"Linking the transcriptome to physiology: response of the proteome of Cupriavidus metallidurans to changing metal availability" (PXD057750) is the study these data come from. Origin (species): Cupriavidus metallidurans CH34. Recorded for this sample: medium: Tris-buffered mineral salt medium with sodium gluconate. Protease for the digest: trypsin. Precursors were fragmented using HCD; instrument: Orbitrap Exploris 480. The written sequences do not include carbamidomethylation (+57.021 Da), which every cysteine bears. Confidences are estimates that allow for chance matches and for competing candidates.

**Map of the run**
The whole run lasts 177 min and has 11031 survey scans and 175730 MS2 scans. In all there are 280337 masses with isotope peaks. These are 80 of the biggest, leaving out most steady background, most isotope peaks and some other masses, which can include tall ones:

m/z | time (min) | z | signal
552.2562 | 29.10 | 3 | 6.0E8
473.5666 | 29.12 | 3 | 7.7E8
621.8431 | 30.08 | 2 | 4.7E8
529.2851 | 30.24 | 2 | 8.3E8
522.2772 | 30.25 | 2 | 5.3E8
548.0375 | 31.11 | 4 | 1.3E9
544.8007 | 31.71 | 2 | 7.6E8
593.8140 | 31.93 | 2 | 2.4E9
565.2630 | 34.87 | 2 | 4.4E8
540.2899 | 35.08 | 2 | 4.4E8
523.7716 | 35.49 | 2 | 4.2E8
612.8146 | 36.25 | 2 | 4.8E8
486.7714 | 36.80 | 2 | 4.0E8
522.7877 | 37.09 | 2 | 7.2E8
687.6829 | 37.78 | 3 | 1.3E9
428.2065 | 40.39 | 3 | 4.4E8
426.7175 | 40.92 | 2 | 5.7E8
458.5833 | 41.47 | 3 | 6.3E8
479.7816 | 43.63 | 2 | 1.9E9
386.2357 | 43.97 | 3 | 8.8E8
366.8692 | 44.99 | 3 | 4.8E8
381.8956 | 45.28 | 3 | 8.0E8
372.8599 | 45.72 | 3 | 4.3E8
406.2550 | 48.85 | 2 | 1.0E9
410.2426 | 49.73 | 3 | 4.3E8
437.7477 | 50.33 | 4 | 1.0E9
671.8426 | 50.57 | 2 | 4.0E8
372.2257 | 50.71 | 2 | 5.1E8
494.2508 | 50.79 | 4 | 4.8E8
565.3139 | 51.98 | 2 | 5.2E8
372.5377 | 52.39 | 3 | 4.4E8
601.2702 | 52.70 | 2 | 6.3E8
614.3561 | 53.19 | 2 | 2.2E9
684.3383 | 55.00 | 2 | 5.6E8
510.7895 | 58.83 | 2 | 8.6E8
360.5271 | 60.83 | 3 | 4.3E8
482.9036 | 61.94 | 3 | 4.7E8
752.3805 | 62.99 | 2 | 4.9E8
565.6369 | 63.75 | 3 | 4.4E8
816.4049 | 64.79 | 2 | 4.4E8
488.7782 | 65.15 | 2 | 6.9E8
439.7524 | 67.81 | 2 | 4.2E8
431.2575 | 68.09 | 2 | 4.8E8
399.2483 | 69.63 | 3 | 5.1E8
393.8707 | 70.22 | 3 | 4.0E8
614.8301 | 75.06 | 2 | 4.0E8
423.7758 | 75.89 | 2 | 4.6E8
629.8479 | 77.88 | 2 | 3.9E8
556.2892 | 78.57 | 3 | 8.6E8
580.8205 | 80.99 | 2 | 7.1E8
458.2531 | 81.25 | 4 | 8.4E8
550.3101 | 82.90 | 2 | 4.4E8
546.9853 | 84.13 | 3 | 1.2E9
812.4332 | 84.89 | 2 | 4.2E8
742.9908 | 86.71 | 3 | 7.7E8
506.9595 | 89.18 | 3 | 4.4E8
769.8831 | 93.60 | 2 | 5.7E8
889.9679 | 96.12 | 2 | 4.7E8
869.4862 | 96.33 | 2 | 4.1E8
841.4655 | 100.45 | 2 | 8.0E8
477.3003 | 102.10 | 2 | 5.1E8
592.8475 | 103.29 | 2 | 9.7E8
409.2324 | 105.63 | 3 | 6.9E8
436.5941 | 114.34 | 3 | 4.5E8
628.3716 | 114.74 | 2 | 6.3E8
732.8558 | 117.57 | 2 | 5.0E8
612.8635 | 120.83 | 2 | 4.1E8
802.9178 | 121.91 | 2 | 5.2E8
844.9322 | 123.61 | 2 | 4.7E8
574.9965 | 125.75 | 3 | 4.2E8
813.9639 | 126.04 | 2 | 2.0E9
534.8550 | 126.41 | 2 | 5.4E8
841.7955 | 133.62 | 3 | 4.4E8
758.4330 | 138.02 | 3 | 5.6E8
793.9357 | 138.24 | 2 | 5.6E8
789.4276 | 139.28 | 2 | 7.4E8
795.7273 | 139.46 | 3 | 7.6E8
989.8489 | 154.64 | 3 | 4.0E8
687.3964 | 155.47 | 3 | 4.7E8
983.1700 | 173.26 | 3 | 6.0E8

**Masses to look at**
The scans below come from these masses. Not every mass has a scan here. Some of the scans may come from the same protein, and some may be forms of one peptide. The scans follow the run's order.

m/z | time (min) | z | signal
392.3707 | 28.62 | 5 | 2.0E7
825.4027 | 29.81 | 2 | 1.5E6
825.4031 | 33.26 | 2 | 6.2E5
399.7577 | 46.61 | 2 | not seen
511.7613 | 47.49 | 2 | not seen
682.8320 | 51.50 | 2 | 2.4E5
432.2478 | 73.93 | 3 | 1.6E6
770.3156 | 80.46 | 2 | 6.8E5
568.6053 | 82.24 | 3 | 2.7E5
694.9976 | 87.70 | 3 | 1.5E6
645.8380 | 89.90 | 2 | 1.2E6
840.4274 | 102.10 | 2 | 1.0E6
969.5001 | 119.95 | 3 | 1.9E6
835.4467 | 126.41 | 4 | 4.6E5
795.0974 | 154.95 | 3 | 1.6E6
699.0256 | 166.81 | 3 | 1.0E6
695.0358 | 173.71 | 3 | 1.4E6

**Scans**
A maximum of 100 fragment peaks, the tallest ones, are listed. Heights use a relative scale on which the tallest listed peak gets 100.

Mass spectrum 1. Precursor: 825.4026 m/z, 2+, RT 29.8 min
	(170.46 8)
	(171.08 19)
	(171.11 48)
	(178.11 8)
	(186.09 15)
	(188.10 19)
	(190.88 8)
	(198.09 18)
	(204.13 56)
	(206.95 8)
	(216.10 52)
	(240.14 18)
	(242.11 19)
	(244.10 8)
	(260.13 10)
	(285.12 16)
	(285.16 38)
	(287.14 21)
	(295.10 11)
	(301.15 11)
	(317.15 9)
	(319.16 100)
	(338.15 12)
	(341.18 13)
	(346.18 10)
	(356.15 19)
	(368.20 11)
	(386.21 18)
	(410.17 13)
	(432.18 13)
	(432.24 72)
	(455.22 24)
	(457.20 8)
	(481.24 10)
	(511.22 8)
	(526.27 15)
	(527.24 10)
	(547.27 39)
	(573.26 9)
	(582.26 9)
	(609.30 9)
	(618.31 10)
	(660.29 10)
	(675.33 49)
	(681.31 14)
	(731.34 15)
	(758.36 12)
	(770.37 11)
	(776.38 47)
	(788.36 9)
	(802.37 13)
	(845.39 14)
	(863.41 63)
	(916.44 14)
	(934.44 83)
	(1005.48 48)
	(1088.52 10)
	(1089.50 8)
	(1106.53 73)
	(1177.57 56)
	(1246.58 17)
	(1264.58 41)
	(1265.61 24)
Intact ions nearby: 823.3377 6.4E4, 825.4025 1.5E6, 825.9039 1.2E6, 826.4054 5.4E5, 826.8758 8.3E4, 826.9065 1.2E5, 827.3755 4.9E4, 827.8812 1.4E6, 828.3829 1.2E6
Matched peaks: 171.11: b(2), 186.09: internal AN, 188.10: internal NT-CO, 198.09: internal NT-H2O, 204.13: y(2), 216.10: internal NT, 285.16: b(3), 287.14: internal ANT, 301.15: y(3)-H2O, 317.15: internal ASTG, 319.16: y(3), 368.20: b(4)-H2O, 386.21: b(4), 432.24: y(4), 455.22: b(5)-H2O, 526.27: b(6)-H2O, 527.24: b(6)-NH3, 547.27: y(5), 618.31: y(6), 675.33: y(7), 731.34: y(16)-H2O++, 758.36: y(8)-H2O, 770.37: b(9)-NH3, 776.38: y(8), 845.39: y(9)-H2O, 863.41: y(9), 916.44: y(10)-H2O, 934.44: y(10), 1005.48: y(11), 1088.52: y(12)-H2O, 1089.50: y(12)-NH3, 1106.53: y(12), 1177.57: y(13), 1246.58: y(14)-H2O, 1264.58: y(14)
Likeliest peptide: VANTSATAASTGADLN(deam)GK
How sure: almost certain
Protein: Xanthine dehydrogenase, subunit B (xdhB, Q1LPZ8)

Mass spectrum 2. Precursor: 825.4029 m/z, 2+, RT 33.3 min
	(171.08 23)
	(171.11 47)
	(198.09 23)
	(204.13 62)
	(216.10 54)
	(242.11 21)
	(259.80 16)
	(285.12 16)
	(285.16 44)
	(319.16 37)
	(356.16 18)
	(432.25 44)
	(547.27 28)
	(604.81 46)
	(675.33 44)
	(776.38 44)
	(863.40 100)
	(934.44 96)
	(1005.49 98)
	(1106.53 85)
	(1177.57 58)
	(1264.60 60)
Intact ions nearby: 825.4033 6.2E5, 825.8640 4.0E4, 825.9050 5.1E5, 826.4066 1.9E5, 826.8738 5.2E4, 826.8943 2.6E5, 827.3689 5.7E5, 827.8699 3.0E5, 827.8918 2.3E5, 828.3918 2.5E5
Same precursor as scan 1, but 3 min later. Recurring here: scan 1's y(7), y(8), y(9), y(10), y(11), y(12), y(13) and y(14).
Matched peaks: 171.11: b(2), 198.09: internal NT-H2O, 204.13: y(2), 216.10: internal NT, 285.16: b(3), 319.16: y(3), 432.25: y(4), 547.27: y(5), 675.33: y(7), 776.38: y(8), 863.40: y(9), 934.44: y(10), 1005.49: y(11), 1106.53: y(12), 1177.57: y(13), 1264.60: y(14)
Likeliest peptide: VANTSATAASTGADLN(deam)GK
How sure: almost certain
Protein: Xanthine dehydrogenase, subunit B (xdhB, Q1LPZ8)

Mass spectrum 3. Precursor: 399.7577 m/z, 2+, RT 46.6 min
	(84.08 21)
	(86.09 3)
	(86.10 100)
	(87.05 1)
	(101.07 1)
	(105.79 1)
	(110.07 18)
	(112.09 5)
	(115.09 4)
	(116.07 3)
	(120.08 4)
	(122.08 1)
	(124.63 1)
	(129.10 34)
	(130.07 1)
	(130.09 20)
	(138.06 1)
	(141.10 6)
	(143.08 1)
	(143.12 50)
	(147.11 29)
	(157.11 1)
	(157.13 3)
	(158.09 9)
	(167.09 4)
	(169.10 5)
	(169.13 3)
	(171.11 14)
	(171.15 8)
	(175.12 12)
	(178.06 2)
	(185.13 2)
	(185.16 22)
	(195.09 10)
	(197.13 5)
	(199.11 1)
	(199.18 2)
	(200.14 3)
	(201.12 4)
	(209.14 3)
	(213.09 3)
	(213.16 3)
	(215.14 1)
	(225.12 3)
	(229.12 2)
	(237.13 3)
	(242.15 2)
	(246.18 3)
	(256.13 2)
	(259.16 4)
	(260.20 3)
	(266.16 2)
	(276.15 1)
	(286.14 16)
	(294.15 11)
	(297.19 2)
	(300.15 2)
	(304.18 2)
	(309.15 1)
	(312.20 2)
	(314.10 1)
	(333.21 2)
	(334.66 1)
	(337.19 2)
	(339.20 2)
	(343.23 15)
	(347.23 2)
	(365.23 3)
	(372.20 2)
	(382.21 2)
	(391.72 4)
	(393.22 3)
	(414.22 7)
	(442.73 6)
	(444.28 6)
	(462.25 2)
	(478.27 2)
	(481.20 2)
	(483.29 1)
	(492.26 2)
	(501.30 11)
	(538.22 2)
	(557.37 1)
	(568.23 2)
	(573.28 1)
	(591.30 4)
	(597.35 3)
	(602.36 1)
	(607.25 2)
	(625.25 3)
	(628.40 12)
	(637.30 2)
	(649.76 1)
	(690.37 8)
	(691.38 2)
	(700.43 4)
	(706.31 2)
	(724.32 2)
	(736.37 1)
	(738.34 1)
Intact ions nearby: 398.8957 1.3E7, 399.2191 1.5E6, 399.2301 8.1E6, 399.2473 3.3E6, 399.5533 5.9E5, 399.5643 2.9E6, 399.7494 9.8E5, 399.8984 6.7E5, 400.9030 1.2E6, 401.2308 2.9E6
Matched peaks: 84.08: Imm-K-NH3, 86.10: Imm-L/I, 129.10: y(1)-H2O, 130.09: y(1)-NH3, 143.12: a(2), 147.11: y(1), 157.13: internal IA-CO, 169.13: internal PV-CO, 171.11: b(2), 185.13: internal IA, 197.13: internal PV, 199.11: internal TP, 215.14: internal IT, 242.15: b(3), 246.18: y(2), 343.23: y(3), 444.28: y(4), 557.37: y(5), 628.40: y(6)
Likeliest peptide: GIAITPVK
How sure: almost certain
Protein: Xanthine dehydrogenase, subunit B (xdhB, Q1LPZ8)

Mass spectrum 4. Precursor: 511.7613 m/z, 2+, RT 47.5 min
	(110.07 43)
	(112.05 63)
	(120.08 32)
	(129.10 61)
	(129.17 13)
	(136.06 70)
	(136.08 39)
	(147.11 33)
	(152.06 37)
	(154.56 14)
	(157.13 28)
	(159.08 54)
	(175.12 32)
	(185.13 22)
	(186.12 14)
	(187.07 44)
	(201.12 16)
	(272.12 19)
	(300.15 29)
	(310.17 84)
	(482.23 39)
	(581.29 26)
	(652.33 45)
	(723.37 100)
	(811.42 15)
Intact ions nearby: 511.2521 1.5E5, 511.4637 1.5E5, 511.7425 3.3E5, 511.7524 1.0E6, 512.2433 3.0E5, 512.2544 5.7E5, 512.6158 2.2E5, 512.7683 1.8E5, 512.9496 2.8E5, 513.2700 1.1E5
Matched peaks: 129.10: y(1)-H2O, 136.08: Imm-Y, 147.11: y(1), 157.13: internal AI-CO, 159.08: a(2), 185.13: internal AI, 187.07: b(2), 272.12: internal VGD, 300.15: b(3), 310.17: y(2), 482.23: y(4), 581.29: y(5), 652.33: y(6), 723.37: y(7)
Likeliest peptide: DAIAAVGDYK
How sure: almost certain
Protein: Xanthine dehydrogenase, subunit B (xdhB, Q1LPZ8)

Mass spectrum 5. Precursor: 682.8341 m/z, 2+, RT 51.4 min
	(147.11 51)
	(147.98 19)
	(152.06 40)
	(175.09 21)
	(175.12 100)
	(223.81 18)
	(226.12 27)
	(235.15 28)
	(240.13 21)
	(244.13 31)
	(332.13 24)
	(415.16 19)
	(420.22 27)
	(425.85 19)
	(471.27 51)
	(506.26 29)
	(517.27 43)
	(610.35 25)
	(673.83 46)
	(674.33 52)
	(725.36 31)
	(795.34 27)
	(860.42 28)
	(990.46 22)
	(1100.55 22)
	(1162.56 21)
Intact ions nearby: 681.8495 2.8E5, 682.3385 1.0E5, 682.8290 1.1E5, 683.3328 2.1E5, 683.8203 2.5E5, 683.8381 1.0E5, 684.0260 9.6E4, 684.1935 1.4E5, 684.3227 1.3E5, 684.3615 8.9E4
Matched peaks: -
Likeliest peptide: none found

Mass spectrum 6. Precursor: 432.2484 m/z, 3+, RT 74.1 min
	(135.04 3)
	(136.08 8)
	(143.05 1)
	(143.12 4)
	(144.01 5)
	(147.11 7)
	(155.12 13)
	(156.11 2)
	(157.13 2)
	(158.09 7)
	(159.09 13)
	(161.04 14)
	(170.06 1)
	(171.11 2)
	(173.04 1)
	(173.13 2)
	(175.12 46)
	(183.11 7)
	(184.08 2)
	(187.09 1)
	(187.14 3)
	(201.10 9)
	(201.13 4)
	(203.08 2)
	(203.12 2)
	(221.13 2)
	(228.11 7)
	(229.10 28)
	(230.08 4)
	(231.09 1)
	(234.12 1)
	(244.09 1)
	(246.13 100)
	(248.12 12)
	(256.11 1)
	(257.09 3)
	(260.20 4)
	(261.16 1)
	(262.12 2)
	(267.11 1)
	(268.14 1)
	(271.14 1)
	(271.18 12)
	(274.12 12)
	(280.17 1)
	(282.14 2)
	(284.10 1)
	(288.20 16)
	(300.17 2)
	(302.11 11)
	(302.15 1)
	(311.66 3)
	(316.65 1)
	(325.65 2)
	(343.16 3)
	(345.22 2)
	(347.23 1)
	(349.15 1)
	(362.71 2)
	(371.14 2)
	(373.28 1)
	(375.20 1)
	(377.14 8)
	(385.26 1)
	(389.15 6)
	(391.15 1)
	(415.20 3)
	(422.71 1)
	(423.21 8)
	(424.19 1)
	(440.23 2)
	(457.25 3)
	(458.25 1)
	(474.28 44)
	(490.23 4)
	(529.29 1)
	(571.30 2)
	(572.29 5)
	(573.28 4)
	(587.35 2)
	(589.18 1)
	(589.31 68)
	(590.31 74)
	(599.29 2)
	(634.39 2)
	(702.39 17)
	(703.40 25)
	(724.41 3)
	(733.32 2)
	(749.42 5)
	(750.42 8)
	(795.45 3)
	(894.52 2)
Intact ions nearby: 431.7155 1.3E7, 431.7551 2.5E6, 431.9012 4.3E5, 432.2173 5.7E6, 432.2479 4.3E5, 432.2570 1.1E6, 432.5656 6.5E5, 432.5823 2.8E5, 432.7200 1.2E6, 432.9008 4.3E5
Matched peaks: 143.12: a(2), 158.09: y(1)-NH3, 171.11: b(2), 175.12: y(1), 271.18: y(2)-NH3, 288.20: y(2), 302.15: b(3), 345.22: y(3), 362.71: y(6)++, 587.35: y(5), 724.41: y(6), 795.45: y(7), 894.52: y(8)
Likeliest peptide: VAMVVAHELGIR
How sure: highly likely
Protein: Xanthine dehydrogenase, subunit B (xdhB, Q1LPZ8)
Probable second peptide in the scan: IDNFLLK (2+), giving 147.11: y(1), 260.20: y(2), 343.16: b(3), 373.28: y(3), 490.23: b(4), 634.39: y(5), 749.42: y(6)

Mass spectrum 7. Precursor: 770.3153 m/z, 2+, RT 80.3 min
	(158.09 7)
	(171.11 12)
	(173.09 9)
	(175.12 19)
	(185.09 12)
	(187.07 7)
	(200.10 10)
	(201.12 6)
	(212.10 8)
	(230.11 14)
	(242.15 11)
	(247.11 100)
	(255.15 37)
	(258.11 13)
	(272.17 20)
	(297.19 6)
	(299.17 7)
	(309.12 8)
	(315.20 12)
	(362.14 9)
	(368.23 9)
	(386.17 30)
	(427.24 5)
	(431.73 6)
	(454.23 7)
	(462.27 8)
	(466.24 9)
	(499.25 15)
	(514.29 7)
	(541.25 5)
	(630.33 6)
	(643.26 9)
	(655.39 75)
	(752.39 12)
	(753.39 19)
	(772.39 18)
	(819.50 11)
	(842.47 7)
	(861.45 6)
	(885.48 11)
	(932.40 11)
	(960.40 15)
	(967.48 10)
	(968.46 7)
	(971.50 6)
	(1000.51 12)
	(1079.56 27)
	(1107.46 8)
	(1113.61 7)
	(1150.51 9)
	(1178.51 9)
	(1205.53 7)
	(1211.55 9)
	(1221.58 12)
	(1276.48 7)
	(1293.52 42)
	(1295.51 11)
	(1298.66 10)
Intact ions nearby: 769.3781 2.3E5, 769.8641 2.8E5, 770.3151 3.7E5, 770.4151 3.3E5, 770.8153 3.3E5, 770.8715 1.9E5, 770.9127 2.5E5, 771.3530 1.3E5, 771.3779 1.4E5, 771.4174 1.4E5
Matched peaks: -
Likeliest peptide: unknown

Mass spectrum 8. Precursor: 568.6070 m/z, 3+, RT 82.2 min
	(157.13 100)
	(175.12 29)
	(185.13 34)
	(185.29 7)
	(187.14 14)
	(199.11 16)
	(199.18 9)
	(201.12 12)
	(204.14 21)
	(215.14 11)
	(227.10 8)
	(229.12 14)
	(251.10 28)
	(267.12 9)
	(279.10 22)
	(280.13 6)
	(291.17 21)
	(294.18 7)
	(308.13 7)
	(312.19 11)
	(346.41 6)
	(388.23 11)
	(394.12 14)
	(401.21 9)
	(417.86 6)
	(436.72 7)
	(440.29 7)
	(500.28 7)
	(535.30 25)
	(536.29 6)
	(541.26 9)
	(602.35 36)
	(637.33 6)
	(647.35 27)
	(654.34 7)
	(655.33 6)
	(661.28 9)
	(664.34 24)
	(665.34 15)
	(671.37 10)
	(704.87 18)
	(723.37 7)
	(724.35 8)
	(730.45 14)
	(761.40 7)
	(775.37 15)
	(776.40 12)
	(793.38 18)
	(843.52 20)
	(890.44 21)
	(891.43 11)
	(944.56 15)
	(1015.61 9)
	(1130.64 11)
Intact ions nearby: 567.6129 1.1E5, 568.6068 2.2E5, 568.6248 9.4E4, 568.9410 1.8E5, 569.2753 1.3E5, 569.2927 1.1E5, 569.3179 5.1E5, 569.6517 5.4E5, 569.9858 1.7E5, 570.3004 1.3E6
Matched peaks: 175.12: y(1), 294.18: b(3)-H2O, 312.19: b(3), 388.23: y(3), 436.72: y(7)-H2O++, 535.30: y(4), 541.26: internal PTIND, 637.33: b(6)-NH3, 654.34: b(6), 664.34: y(5), 775.37: y(6)-H2O, 793.38: y(6), 890.44: y(7)
Likeliest peptide: IPTINDCPEEFNVR
How sure: almost certain
Protein: Xanthine dehydrogenase, subunit B (xdhB, Q1LPZ8)

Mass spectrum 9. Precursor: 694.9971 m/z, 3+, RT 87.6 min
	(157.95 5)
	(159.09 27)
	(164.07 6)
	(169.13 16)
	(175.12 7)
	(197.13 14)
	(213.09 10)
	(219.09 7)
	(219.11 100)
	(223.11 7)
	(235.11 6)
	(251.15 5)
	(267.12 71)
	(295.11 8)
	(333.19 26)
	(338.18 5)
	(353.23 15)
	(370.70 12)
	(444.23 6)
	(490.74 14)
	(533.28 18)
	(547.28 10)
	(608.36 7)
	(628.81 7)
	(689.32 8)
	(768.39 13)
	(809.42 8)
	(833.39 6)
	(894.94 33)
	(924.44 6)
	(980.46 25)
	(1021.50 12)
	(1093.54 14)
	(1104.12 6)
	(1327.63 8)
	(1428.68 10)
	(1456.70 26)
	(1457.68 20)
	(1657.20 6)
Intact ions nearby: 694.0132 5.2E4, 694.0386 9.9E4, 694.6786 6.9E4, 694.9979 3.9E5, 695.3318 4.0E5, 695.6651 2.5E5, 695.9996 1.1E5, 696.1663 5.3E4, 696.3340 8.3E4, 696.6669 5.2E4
Matched peaks: 159.09: Imm-W, 223.11: y(3)-NH3++, 267.12: a(2), 295.11: b(2), 333.19: y(2), 353.23: internal PVR, 444.23: y(3)-H2O, 533.28: y(4), 689.32: parent-NH3+++, 809.42: y(6), 894.94: y(15)++, 924.44: y(7), 1021.50: y(8)
Likeliest peptide: YMPVRPASCPDLYAEWK
How sure: highly likely
Protein: CMP/dCMP deaminase (Rmet_3722, Q1LGY2)

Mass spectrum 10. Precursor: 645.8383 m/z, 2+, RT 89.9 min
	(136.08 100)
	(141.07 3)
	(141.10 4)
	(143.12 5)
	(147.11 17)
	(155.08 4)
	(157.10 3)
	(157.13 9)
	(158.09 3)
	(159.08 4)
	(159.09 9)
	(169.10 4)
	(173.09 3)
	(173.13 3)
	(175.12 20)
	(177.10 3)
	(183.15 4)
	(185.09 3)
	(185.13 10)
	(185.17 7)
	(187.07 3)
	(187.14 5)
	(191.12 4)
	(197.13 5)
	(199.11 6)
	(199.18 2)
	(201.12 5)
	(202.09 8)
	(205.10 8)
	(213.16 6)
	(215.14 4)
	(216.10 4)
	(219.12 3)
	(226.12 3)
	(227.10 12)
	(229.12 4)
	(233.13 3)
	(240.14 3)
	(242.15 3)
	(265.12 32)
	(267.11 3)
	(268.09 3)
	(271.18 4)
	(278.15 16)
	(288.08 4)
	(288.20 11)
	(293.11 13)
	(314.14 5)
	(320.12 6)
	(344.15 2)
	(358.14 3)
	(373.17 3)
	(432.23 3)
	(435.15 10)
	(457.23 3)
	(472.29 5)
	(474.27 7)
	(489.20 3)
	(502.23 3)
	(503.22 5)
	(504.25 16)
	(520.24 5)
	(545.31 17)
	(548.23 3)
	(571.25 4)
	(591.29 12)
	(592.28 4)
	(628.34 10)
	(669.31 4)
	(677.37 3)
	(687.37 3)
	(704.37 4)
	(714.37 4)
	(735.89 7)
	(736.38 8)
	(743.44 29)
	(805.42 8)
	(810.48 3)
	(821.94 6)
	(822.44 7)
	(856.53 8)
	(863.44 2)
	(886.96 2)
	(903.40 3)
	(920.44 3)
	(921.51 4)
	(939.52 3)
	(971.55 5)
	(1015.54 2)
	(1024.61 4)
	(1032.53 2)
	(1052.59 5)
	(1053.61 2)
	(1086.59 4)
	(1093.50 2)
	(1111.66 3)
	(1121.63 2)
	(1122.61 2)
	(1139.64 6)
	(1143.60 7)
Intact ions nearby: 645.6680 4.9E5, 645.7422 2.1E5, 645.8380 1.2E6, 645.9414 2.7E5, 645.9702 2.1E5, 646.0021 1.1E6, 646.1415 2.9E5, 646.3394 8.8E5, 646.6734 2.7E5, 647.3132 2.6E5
Matched peaks: 158.09: y(1)-NH3, 175.12: y(1), 177.10: a(2), 205.10: b(2), 271.18: y(2)-NH3, 288.08: internal GDD, 288.20: y(2), 320.12: b(3), 344.15: internal DDL, 435.15: b(4), 474.27: y(4), 520.24: a(5), 545.31: y(5), 548.23: b(5), 743.44: y(7), 856.53: y(8), 971.55: y(9), 1086.59: y(10), 1143.60: y(11)
Likeliest peptide: FGDDLVVAGELR
How sure: almost certain
Protein: Xanthine dehydrogenase, subunit B (xdhB, Q1LPZ8)

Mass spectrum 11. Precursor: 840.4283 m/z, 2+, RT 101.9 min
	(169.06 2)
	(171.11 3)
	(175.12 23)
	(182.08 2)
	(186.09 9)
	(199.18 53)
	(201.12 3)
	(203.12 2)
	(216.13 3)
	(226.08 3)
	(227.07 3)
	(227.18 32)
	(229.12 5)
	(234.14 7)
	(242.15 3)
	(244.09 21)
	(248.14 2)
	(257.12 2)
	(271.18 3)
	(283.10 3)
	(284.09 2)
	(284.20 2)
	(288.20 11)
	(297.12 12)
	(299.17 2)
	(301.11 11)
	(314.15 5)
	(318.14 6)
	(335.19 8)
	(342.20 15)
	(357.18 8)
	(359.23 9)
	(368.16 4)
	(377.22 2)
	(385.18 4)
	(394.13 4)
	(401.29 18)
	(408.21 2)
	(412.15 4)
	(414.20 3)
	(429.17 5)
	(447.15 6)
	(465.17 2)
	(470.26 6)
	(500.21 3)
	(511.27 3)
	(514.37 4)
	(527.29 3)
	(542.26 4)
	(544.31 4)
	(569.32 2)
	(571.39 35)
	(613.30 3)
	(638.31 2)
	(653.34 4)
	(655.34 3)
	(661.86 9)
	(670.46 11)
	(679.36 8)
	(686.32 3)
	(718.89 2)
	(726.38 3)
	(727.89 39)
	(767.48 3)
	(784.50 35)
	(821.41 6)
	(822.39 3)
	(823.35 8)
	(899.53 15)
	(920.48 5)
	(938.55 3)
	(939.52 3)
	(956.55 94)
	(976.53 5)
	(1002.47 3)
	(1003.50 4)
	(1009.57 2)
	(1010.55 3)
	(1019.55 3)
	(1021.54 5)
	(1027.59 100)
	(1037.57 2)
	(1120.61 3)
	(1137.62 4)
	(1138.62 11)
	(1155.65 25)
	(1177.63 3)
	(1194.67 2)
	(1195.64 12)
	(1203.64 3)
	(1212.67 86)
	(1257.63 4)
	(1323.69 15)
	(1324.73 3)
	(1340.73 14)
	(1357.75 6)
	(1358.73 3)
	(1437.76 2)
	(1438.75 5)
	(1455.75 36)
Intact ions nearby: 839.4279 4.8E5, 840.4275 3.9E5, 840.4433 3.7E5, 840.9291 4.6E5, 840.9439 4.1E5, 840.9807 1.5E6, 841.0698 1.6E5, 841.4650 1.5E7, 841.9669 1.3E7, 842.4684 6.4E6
Matched peaks: -
Likeliest peptide: no reliable match

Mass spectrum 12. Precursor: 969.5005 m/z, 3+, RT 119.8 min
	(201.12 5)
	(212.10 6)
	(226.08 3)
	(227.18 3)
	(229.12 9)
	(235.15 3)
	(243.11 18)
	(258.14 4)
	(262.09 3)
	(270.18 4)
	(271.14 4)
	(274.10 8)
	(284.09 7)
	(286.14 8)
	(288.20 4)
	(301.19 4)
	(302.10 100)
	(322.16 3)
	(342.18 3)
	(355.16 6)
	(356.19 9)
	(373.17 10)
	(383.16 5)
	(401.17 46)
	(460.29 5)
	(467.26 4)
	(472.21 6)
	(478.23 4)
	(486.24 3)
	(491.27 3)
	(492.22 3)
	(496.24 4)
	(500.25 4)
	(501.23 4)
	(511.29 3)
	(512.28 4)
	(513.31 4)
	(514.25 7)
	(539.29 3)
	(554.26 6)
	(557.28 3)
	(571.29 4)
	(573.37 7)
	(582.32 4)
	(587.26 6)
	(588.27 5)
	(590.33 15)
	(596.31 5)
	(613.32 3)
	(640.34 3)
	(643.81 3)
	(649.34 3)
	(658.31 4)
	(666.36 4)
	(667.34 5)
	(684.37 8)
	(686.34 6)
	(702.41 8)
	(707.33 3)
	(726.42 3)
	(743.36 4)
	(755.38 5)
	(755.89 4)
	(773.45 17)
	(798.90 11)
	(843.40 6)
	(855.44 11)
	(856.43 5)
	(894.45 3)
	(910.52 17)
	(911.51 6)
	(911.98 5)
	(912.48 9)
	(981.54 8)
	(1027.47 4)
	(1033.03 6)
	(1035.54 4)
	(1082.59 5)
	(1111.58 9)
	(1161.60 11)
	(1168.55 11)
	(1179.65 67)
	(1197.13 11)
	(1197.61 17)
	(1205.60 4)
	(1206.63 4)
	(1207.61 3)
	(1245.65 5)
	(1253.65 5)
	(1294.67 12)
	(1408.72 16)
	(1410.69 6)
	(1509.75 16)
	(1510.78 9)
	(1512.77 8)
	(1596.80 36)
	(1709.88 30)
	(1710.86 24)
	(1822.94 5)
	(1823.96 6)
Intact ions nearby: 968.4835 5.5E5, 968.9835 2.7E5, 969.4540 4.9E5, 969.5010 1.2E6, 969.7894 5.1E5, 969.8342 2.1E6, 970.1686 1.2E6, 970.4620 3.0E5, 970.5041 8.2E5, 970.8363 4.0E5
Matched peaks: 201.12: internal LS, 227.18: internal IL, 229.12: internal EV, 243.11: internal NQ, 258.14: internal TGV, 271.14: internal GVN, 274.10: a(3), 284.09: b(3)-H2O, 286.14: internal GEV, 288.20: y(2), 302.10: b(3), 356.19: internal NQI, 373.17: a(4), 383.16: b(4)-H2O, 401.17: b(4), 460.29: y(4), 496.24: b(5)-H2O, 514.25: b(5), 573.37: y(5), 590.33: y(11)++, 686.34: b(7), 702.41: y(6), 743.36: b(8), 755.38: y(14)++, 773.45: y(7), 798.90: y(15)++, 855.44: y(16)++, 910.52: y(8), 911.98: y(17)++, 912.48: y(17)++ isotope, 981.54: y(9), 1033.03: y(19)++, 1082.59: y(10), 1161.60: y(22)++, 1179.65: y(11), 1197.13: y(23)++, 1197.61: b(12), 1253.65: y(24)++, 1294.67: y(12), 1408.72: y(13), 1509.75: y(14), 1596.80: y(15), 1709.88: y(16)
Likeliest peptide: DGEVIATGVNQILSTNDPTAHAELTAIR
How sure: almost certain
Protein: CMP/dCMP deaminase (Rmet_3722, Q1LGY2)

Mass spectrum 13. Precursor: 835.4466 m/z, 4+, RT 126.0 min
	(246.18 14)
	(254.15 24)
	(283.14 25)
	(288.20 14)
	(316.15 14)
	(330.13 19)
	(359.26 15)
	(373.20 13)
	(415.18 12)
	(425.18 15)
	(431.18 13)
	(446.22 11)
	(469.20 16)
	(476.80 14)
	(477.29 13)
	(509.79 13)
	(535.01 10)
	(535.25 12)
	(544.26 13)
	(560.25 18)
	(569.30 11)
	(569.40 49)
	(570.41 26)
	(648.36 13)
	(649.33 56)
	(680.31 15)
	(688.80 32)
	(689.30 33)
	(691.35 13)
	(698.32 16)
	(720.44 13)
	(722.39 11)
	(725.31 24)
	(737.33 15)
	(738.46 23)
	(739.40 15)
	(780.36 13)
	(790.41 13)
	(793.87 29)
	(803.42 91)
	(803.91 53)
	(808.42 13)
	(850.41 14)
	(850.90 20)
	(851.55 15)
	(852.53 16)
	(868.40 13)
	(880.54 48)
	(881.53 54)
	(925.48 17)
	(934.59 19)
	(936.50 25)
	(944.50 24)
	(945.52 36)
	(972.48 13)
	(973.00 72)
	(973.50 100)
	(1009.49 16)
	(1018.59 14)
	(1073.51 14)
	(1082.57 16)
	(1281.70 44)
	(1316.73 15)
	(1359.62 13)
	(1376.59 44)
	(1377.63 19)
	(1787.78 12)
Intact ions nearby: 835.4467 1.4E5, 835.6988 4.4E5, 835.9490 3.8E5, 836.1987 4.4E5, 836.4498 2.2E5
Matched peaks: 246.18: y(2), 254.15: internal PGV, 316.15: internal TVD, 330.13: internal VDD, 359.26: y(3), 431.18: internal TVDD, 476.80: b(10)++, 569.40: y(5), 720.44: b(8)-H2O, 738.46: b(8), 803.42: y(14)++, 851.55: b(9), 934.59: b(10)-H2O, 936.50: y(8), 973.00: y(18)++, 973.50: y(18)++ isotope, 1281.70: b(13)
Likeliest peptide: KAPGVVSVLTVDDIPGANECGPIIHDDPILVK
How sure: highly likely
Protein: Xanthine dehydrogenase, subunit B (xdhB, Q1LPZ8)

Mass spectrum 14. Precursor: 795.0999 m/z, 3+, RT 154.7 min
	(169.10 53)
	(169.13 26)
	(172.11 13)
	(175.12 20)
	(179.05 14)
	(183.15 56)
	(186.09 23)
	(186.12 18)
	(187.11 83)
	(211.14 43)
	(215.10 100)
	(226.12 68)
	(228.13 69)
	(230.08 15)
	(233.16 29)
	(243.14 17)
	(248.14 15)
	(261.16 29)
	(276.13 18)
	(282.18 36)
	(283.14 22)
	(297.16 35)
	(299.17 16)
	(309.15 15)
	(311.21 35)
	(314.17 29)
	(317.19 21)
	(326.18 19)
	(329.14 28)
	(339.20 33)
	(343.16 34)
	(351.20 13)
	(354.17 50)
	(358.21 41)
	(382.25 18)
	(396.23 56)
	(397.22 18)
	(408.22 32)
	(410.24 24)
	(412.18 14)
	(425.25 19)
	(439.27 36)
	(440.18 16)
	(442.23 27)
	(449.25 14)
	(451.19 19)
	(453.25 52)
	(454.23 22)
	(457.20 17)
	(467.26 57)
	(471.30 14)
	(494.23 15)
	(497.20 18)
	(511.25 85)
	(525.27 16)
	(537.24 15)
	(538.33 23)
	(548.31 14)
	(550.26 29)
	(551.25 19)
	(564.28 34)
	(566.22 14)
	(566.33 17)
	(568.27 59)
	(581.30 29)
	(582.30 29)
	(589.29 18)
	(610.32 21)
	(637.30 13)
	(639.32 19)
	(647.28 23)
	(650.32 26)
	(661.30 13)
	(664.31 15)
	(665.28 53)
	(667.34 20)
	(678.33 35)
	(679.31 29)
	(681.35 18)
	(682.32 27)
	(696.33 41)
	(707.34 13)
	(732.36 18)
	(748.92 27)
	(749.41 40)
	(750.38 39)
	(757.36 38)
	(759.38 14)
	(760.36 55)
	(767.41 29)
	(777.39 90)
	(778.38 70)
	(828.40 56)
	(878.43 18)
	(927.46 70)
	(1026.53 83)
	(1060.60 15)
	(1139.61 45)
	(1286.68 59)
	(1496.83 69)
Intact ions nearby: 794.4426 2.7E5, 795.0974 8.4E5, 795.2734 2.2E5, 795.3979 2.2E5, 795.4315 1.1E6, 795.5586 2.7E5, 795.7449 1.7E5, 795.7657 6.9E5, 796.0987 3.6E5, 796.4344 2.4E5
Matched peaks: 175.12: y(1), 187.11: a(2), 215.10: b(2), 276.13: y(5)-H2O++, 283.14: internal GQP, 299.17: internal IGQ, 314.17: b(3), 317.19: y(3), 339.20: internal QPI, 358.21: internal PIF, 396.23: internal IGQP, 442.23: b(4), 589.29: b(5), 748.92: y(14)++, 757.36: y(7), 828.40: y(8), 927.46: y(9), 1026.53: y(10), 1139.61: y(11), 1286.68: y(12), 1496.83: y(14)
Likeliest peptide: DVVQFIGQPIFIVVATSHDAAR
How sure: almost certain
Protein: Xanthine dehydrogenase, subunit B (xdhB, Q1LPZ8)

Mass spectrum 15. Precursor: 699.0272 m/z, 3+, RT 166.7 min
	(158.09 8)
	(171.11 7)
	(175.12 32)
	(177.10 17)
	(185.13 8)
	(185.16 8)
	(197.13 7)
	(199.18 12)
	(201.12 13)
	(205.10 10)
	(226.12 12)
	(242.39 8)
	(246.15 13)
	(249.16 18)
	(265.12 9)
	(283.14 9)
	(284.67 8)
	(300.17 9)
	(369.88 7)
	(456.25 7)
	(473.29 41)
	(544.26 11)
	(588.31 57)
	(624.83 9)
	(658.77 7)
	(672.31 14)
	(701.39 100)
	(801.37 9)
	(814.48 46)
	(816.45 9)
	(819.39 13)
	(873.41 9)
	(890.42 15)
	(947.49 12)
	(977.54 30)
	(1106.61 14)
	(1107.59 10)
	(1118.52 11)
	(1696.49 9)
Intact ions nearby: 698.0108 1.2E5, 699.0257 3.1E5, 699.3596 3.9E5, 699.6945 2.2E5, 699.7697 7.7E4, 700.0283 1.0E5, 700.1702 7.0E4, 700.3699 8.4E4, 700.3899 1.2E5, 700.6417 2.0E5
Matched peaks: 158.09: y(1)-NH3, 171.11: internal AV, 175.12: y(1), 177.10: a(2), 185.13: internal IA, 205.10: b(2), 226.12: internal PQ, 246.15: y(2), 456.25: y(4)-NH3, 473.29: y(4), 544.26: b(6), 588.31: y(5), 672.31: b(8), 701.39: y(6), 801.37: b(9)-H2O, 814.48: y(7), 819.39: b(9), 890.42: b(10), 977.54: y(8), 1118.52: b(12)
Likeliest peptide: GFGGPQGAFAVEYILDNIAR
How sure: almost certain
Protein: Xanthine dehydrogenase, subunit B (xdhB, Q1LPZ8)

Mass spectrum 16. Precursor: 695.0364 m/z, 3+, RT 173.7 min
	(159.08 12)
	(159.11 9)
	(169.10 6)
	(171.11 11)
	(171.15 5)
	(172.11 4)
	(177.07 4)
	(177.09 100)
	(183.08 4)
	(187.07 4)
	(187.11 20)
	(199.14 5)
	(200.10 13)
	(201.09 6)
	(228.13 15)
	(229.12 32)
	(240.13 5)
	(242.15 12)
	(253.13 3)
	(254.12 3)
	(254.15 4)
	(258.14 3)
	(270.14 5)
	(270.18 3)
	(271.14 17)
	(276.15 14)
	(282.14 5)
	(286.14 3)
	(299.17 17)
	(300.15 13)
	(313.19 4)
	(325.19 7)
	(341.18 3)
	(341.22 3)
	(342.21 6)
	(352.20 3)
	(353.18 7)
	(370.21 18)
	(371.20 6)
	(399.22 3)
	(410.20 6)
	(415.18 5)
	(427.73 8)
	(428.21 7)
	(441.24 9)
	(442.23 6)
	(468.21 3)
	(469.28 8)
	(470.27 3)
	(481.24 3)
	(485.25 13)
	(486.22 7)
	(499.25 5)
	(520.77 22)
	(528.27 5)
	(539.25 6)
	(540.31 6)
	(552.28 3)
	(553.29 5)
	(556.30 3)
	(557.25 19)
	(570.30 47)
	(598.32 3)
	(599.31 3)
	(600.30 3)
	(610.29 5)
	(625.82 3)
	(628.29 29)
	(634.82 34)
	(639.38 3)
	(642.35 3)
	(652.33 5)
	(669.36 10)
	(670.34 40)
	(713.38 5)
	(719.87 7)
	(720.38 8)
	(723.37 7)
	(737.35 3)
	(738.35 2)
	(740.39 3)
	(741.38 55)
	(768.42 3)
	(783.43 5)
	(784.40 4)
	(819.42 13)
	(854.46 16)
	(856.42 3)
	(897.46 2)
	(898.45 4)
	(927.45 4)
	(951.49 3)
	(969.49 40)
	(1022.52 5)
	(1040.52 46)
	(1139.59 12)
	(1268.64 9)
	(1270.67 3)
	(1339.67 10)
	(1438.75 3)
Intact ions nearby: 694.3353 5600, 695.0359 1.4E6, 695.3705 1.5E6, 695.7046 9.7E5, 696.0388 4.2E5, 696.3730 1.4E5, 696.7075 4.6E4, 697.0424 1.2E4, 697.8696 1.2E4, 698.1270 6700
Matched peaks: 159.08: y(2)-H2O, 159.11: internal VS-CO, 169.10: b(2), 171.11: internal AV, 171.15: internal VV-CO, 172.11: internal QA-CO, 177.09: y(2), 183.08: internal EA-H2O, 187.11: internal VS, 199.14: internal VV, 200.10: internal QA, 201.09: internal EA, 228.13: internal VQ, 229.12: internal LD, 240.13: b(3), 242.15: internal AAV, 258.14: y(3)-H2O, 270.14: internal PAT, 270.18: internal AVV, 271.14: internal QAA, 276.15: y(3), 286.14: internal DAV, 299.17: internal AVQ, 300.15: internal LDA, 313.19: a(4), 341.18: b(4), 370.21: internal AVQA, 399.22: internal LDAV, 410.20: b(5)-H2O, 415.18: internal DAVE, 428.21: b(5), 486.22: internal PATSE, 539.25: b(6)-H2O, 557.25: b(6), 610.29: b(7)-H2O, 628.29: b(7), 713.38: a(8), 723.37: b(8)-H2O, 741.38: b(8), 854.46: b(9), 969.49: b(10), 1022.52: b(11)-H2O, 1040.52: b(11), 1139.59: b(12), 1268.64: b(13), 1339.67: b(14), 1438.75: b(15)
Likeliest peptide: APATSEAILDAVEAVQAAVVSA
How sure: almost certain
Protein: Xanthine dehydrogenase, subunit B (xdhB, Q1LPZ8)

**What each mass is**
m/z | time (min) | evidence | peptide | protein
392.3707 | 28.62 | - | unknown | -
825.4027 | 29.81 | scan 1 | VANTSATAASTGADLN(deam)GK | xdhB
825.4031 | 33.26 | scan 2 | VANTSATAASTGADLN(deam)GK | xdhB
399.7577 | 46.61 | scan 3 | GIAITPVK | xdhB
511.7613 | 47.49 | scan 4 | DAIAAVGDYK | xdhB
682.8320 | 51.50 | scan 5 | unknown | -
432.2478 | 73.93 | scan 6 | VAMVVAHELGIR | xdhB
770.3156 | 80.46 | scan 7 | unknown | -
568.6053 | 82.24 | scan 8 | IPTINDCPEEFNVR | xdhB
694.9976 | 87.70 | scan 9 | YMPVRPASCPDLYAEWK | CMP/dCMP deaminase (Q1LGY2)
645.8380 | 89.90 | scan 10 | FGDDLVVAGELR | xdhB
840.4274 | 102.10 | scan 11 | unknown | -
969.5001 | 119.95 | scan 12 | DGEVIATGVNQILSTNDPTAHAELTAIR | CMP/dCMP deaminase (Q1LGY2)
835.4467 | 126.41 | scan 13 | KAPGVVSVLTVDDIPGANECGPIIHDDPILVK | xdhB
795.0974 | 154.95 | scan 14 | DVVQFIGQPIFIVVATSHDAAR | xdhB
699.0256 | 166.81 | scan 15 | GFGGPQGAFAVEYILDNIAR | xdhB
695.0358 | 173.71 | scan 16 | APATSEAILDAVEAVQAAVVSA | xdhB

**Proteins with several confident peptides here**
- Scans 1, 2, 3, 4, 6, 8, 10, 13, 14, 15 and 16: 10 peptides of Xanthine dehydrogenase, subunit B (xdhB, Q1LPZ8). These scans cover residues 76-129, 362-381, 448-455, 497-508, 522-539, 569-580, 699-712, 746-755 and 762-783 of its 783 residues.
- Scans 9 and 12: 2 peptides of CMP/dCMP deaminase (Rmet_3722, Q1LGY2). These scans cover residues 35-62 and 136-152 of its 156 residues.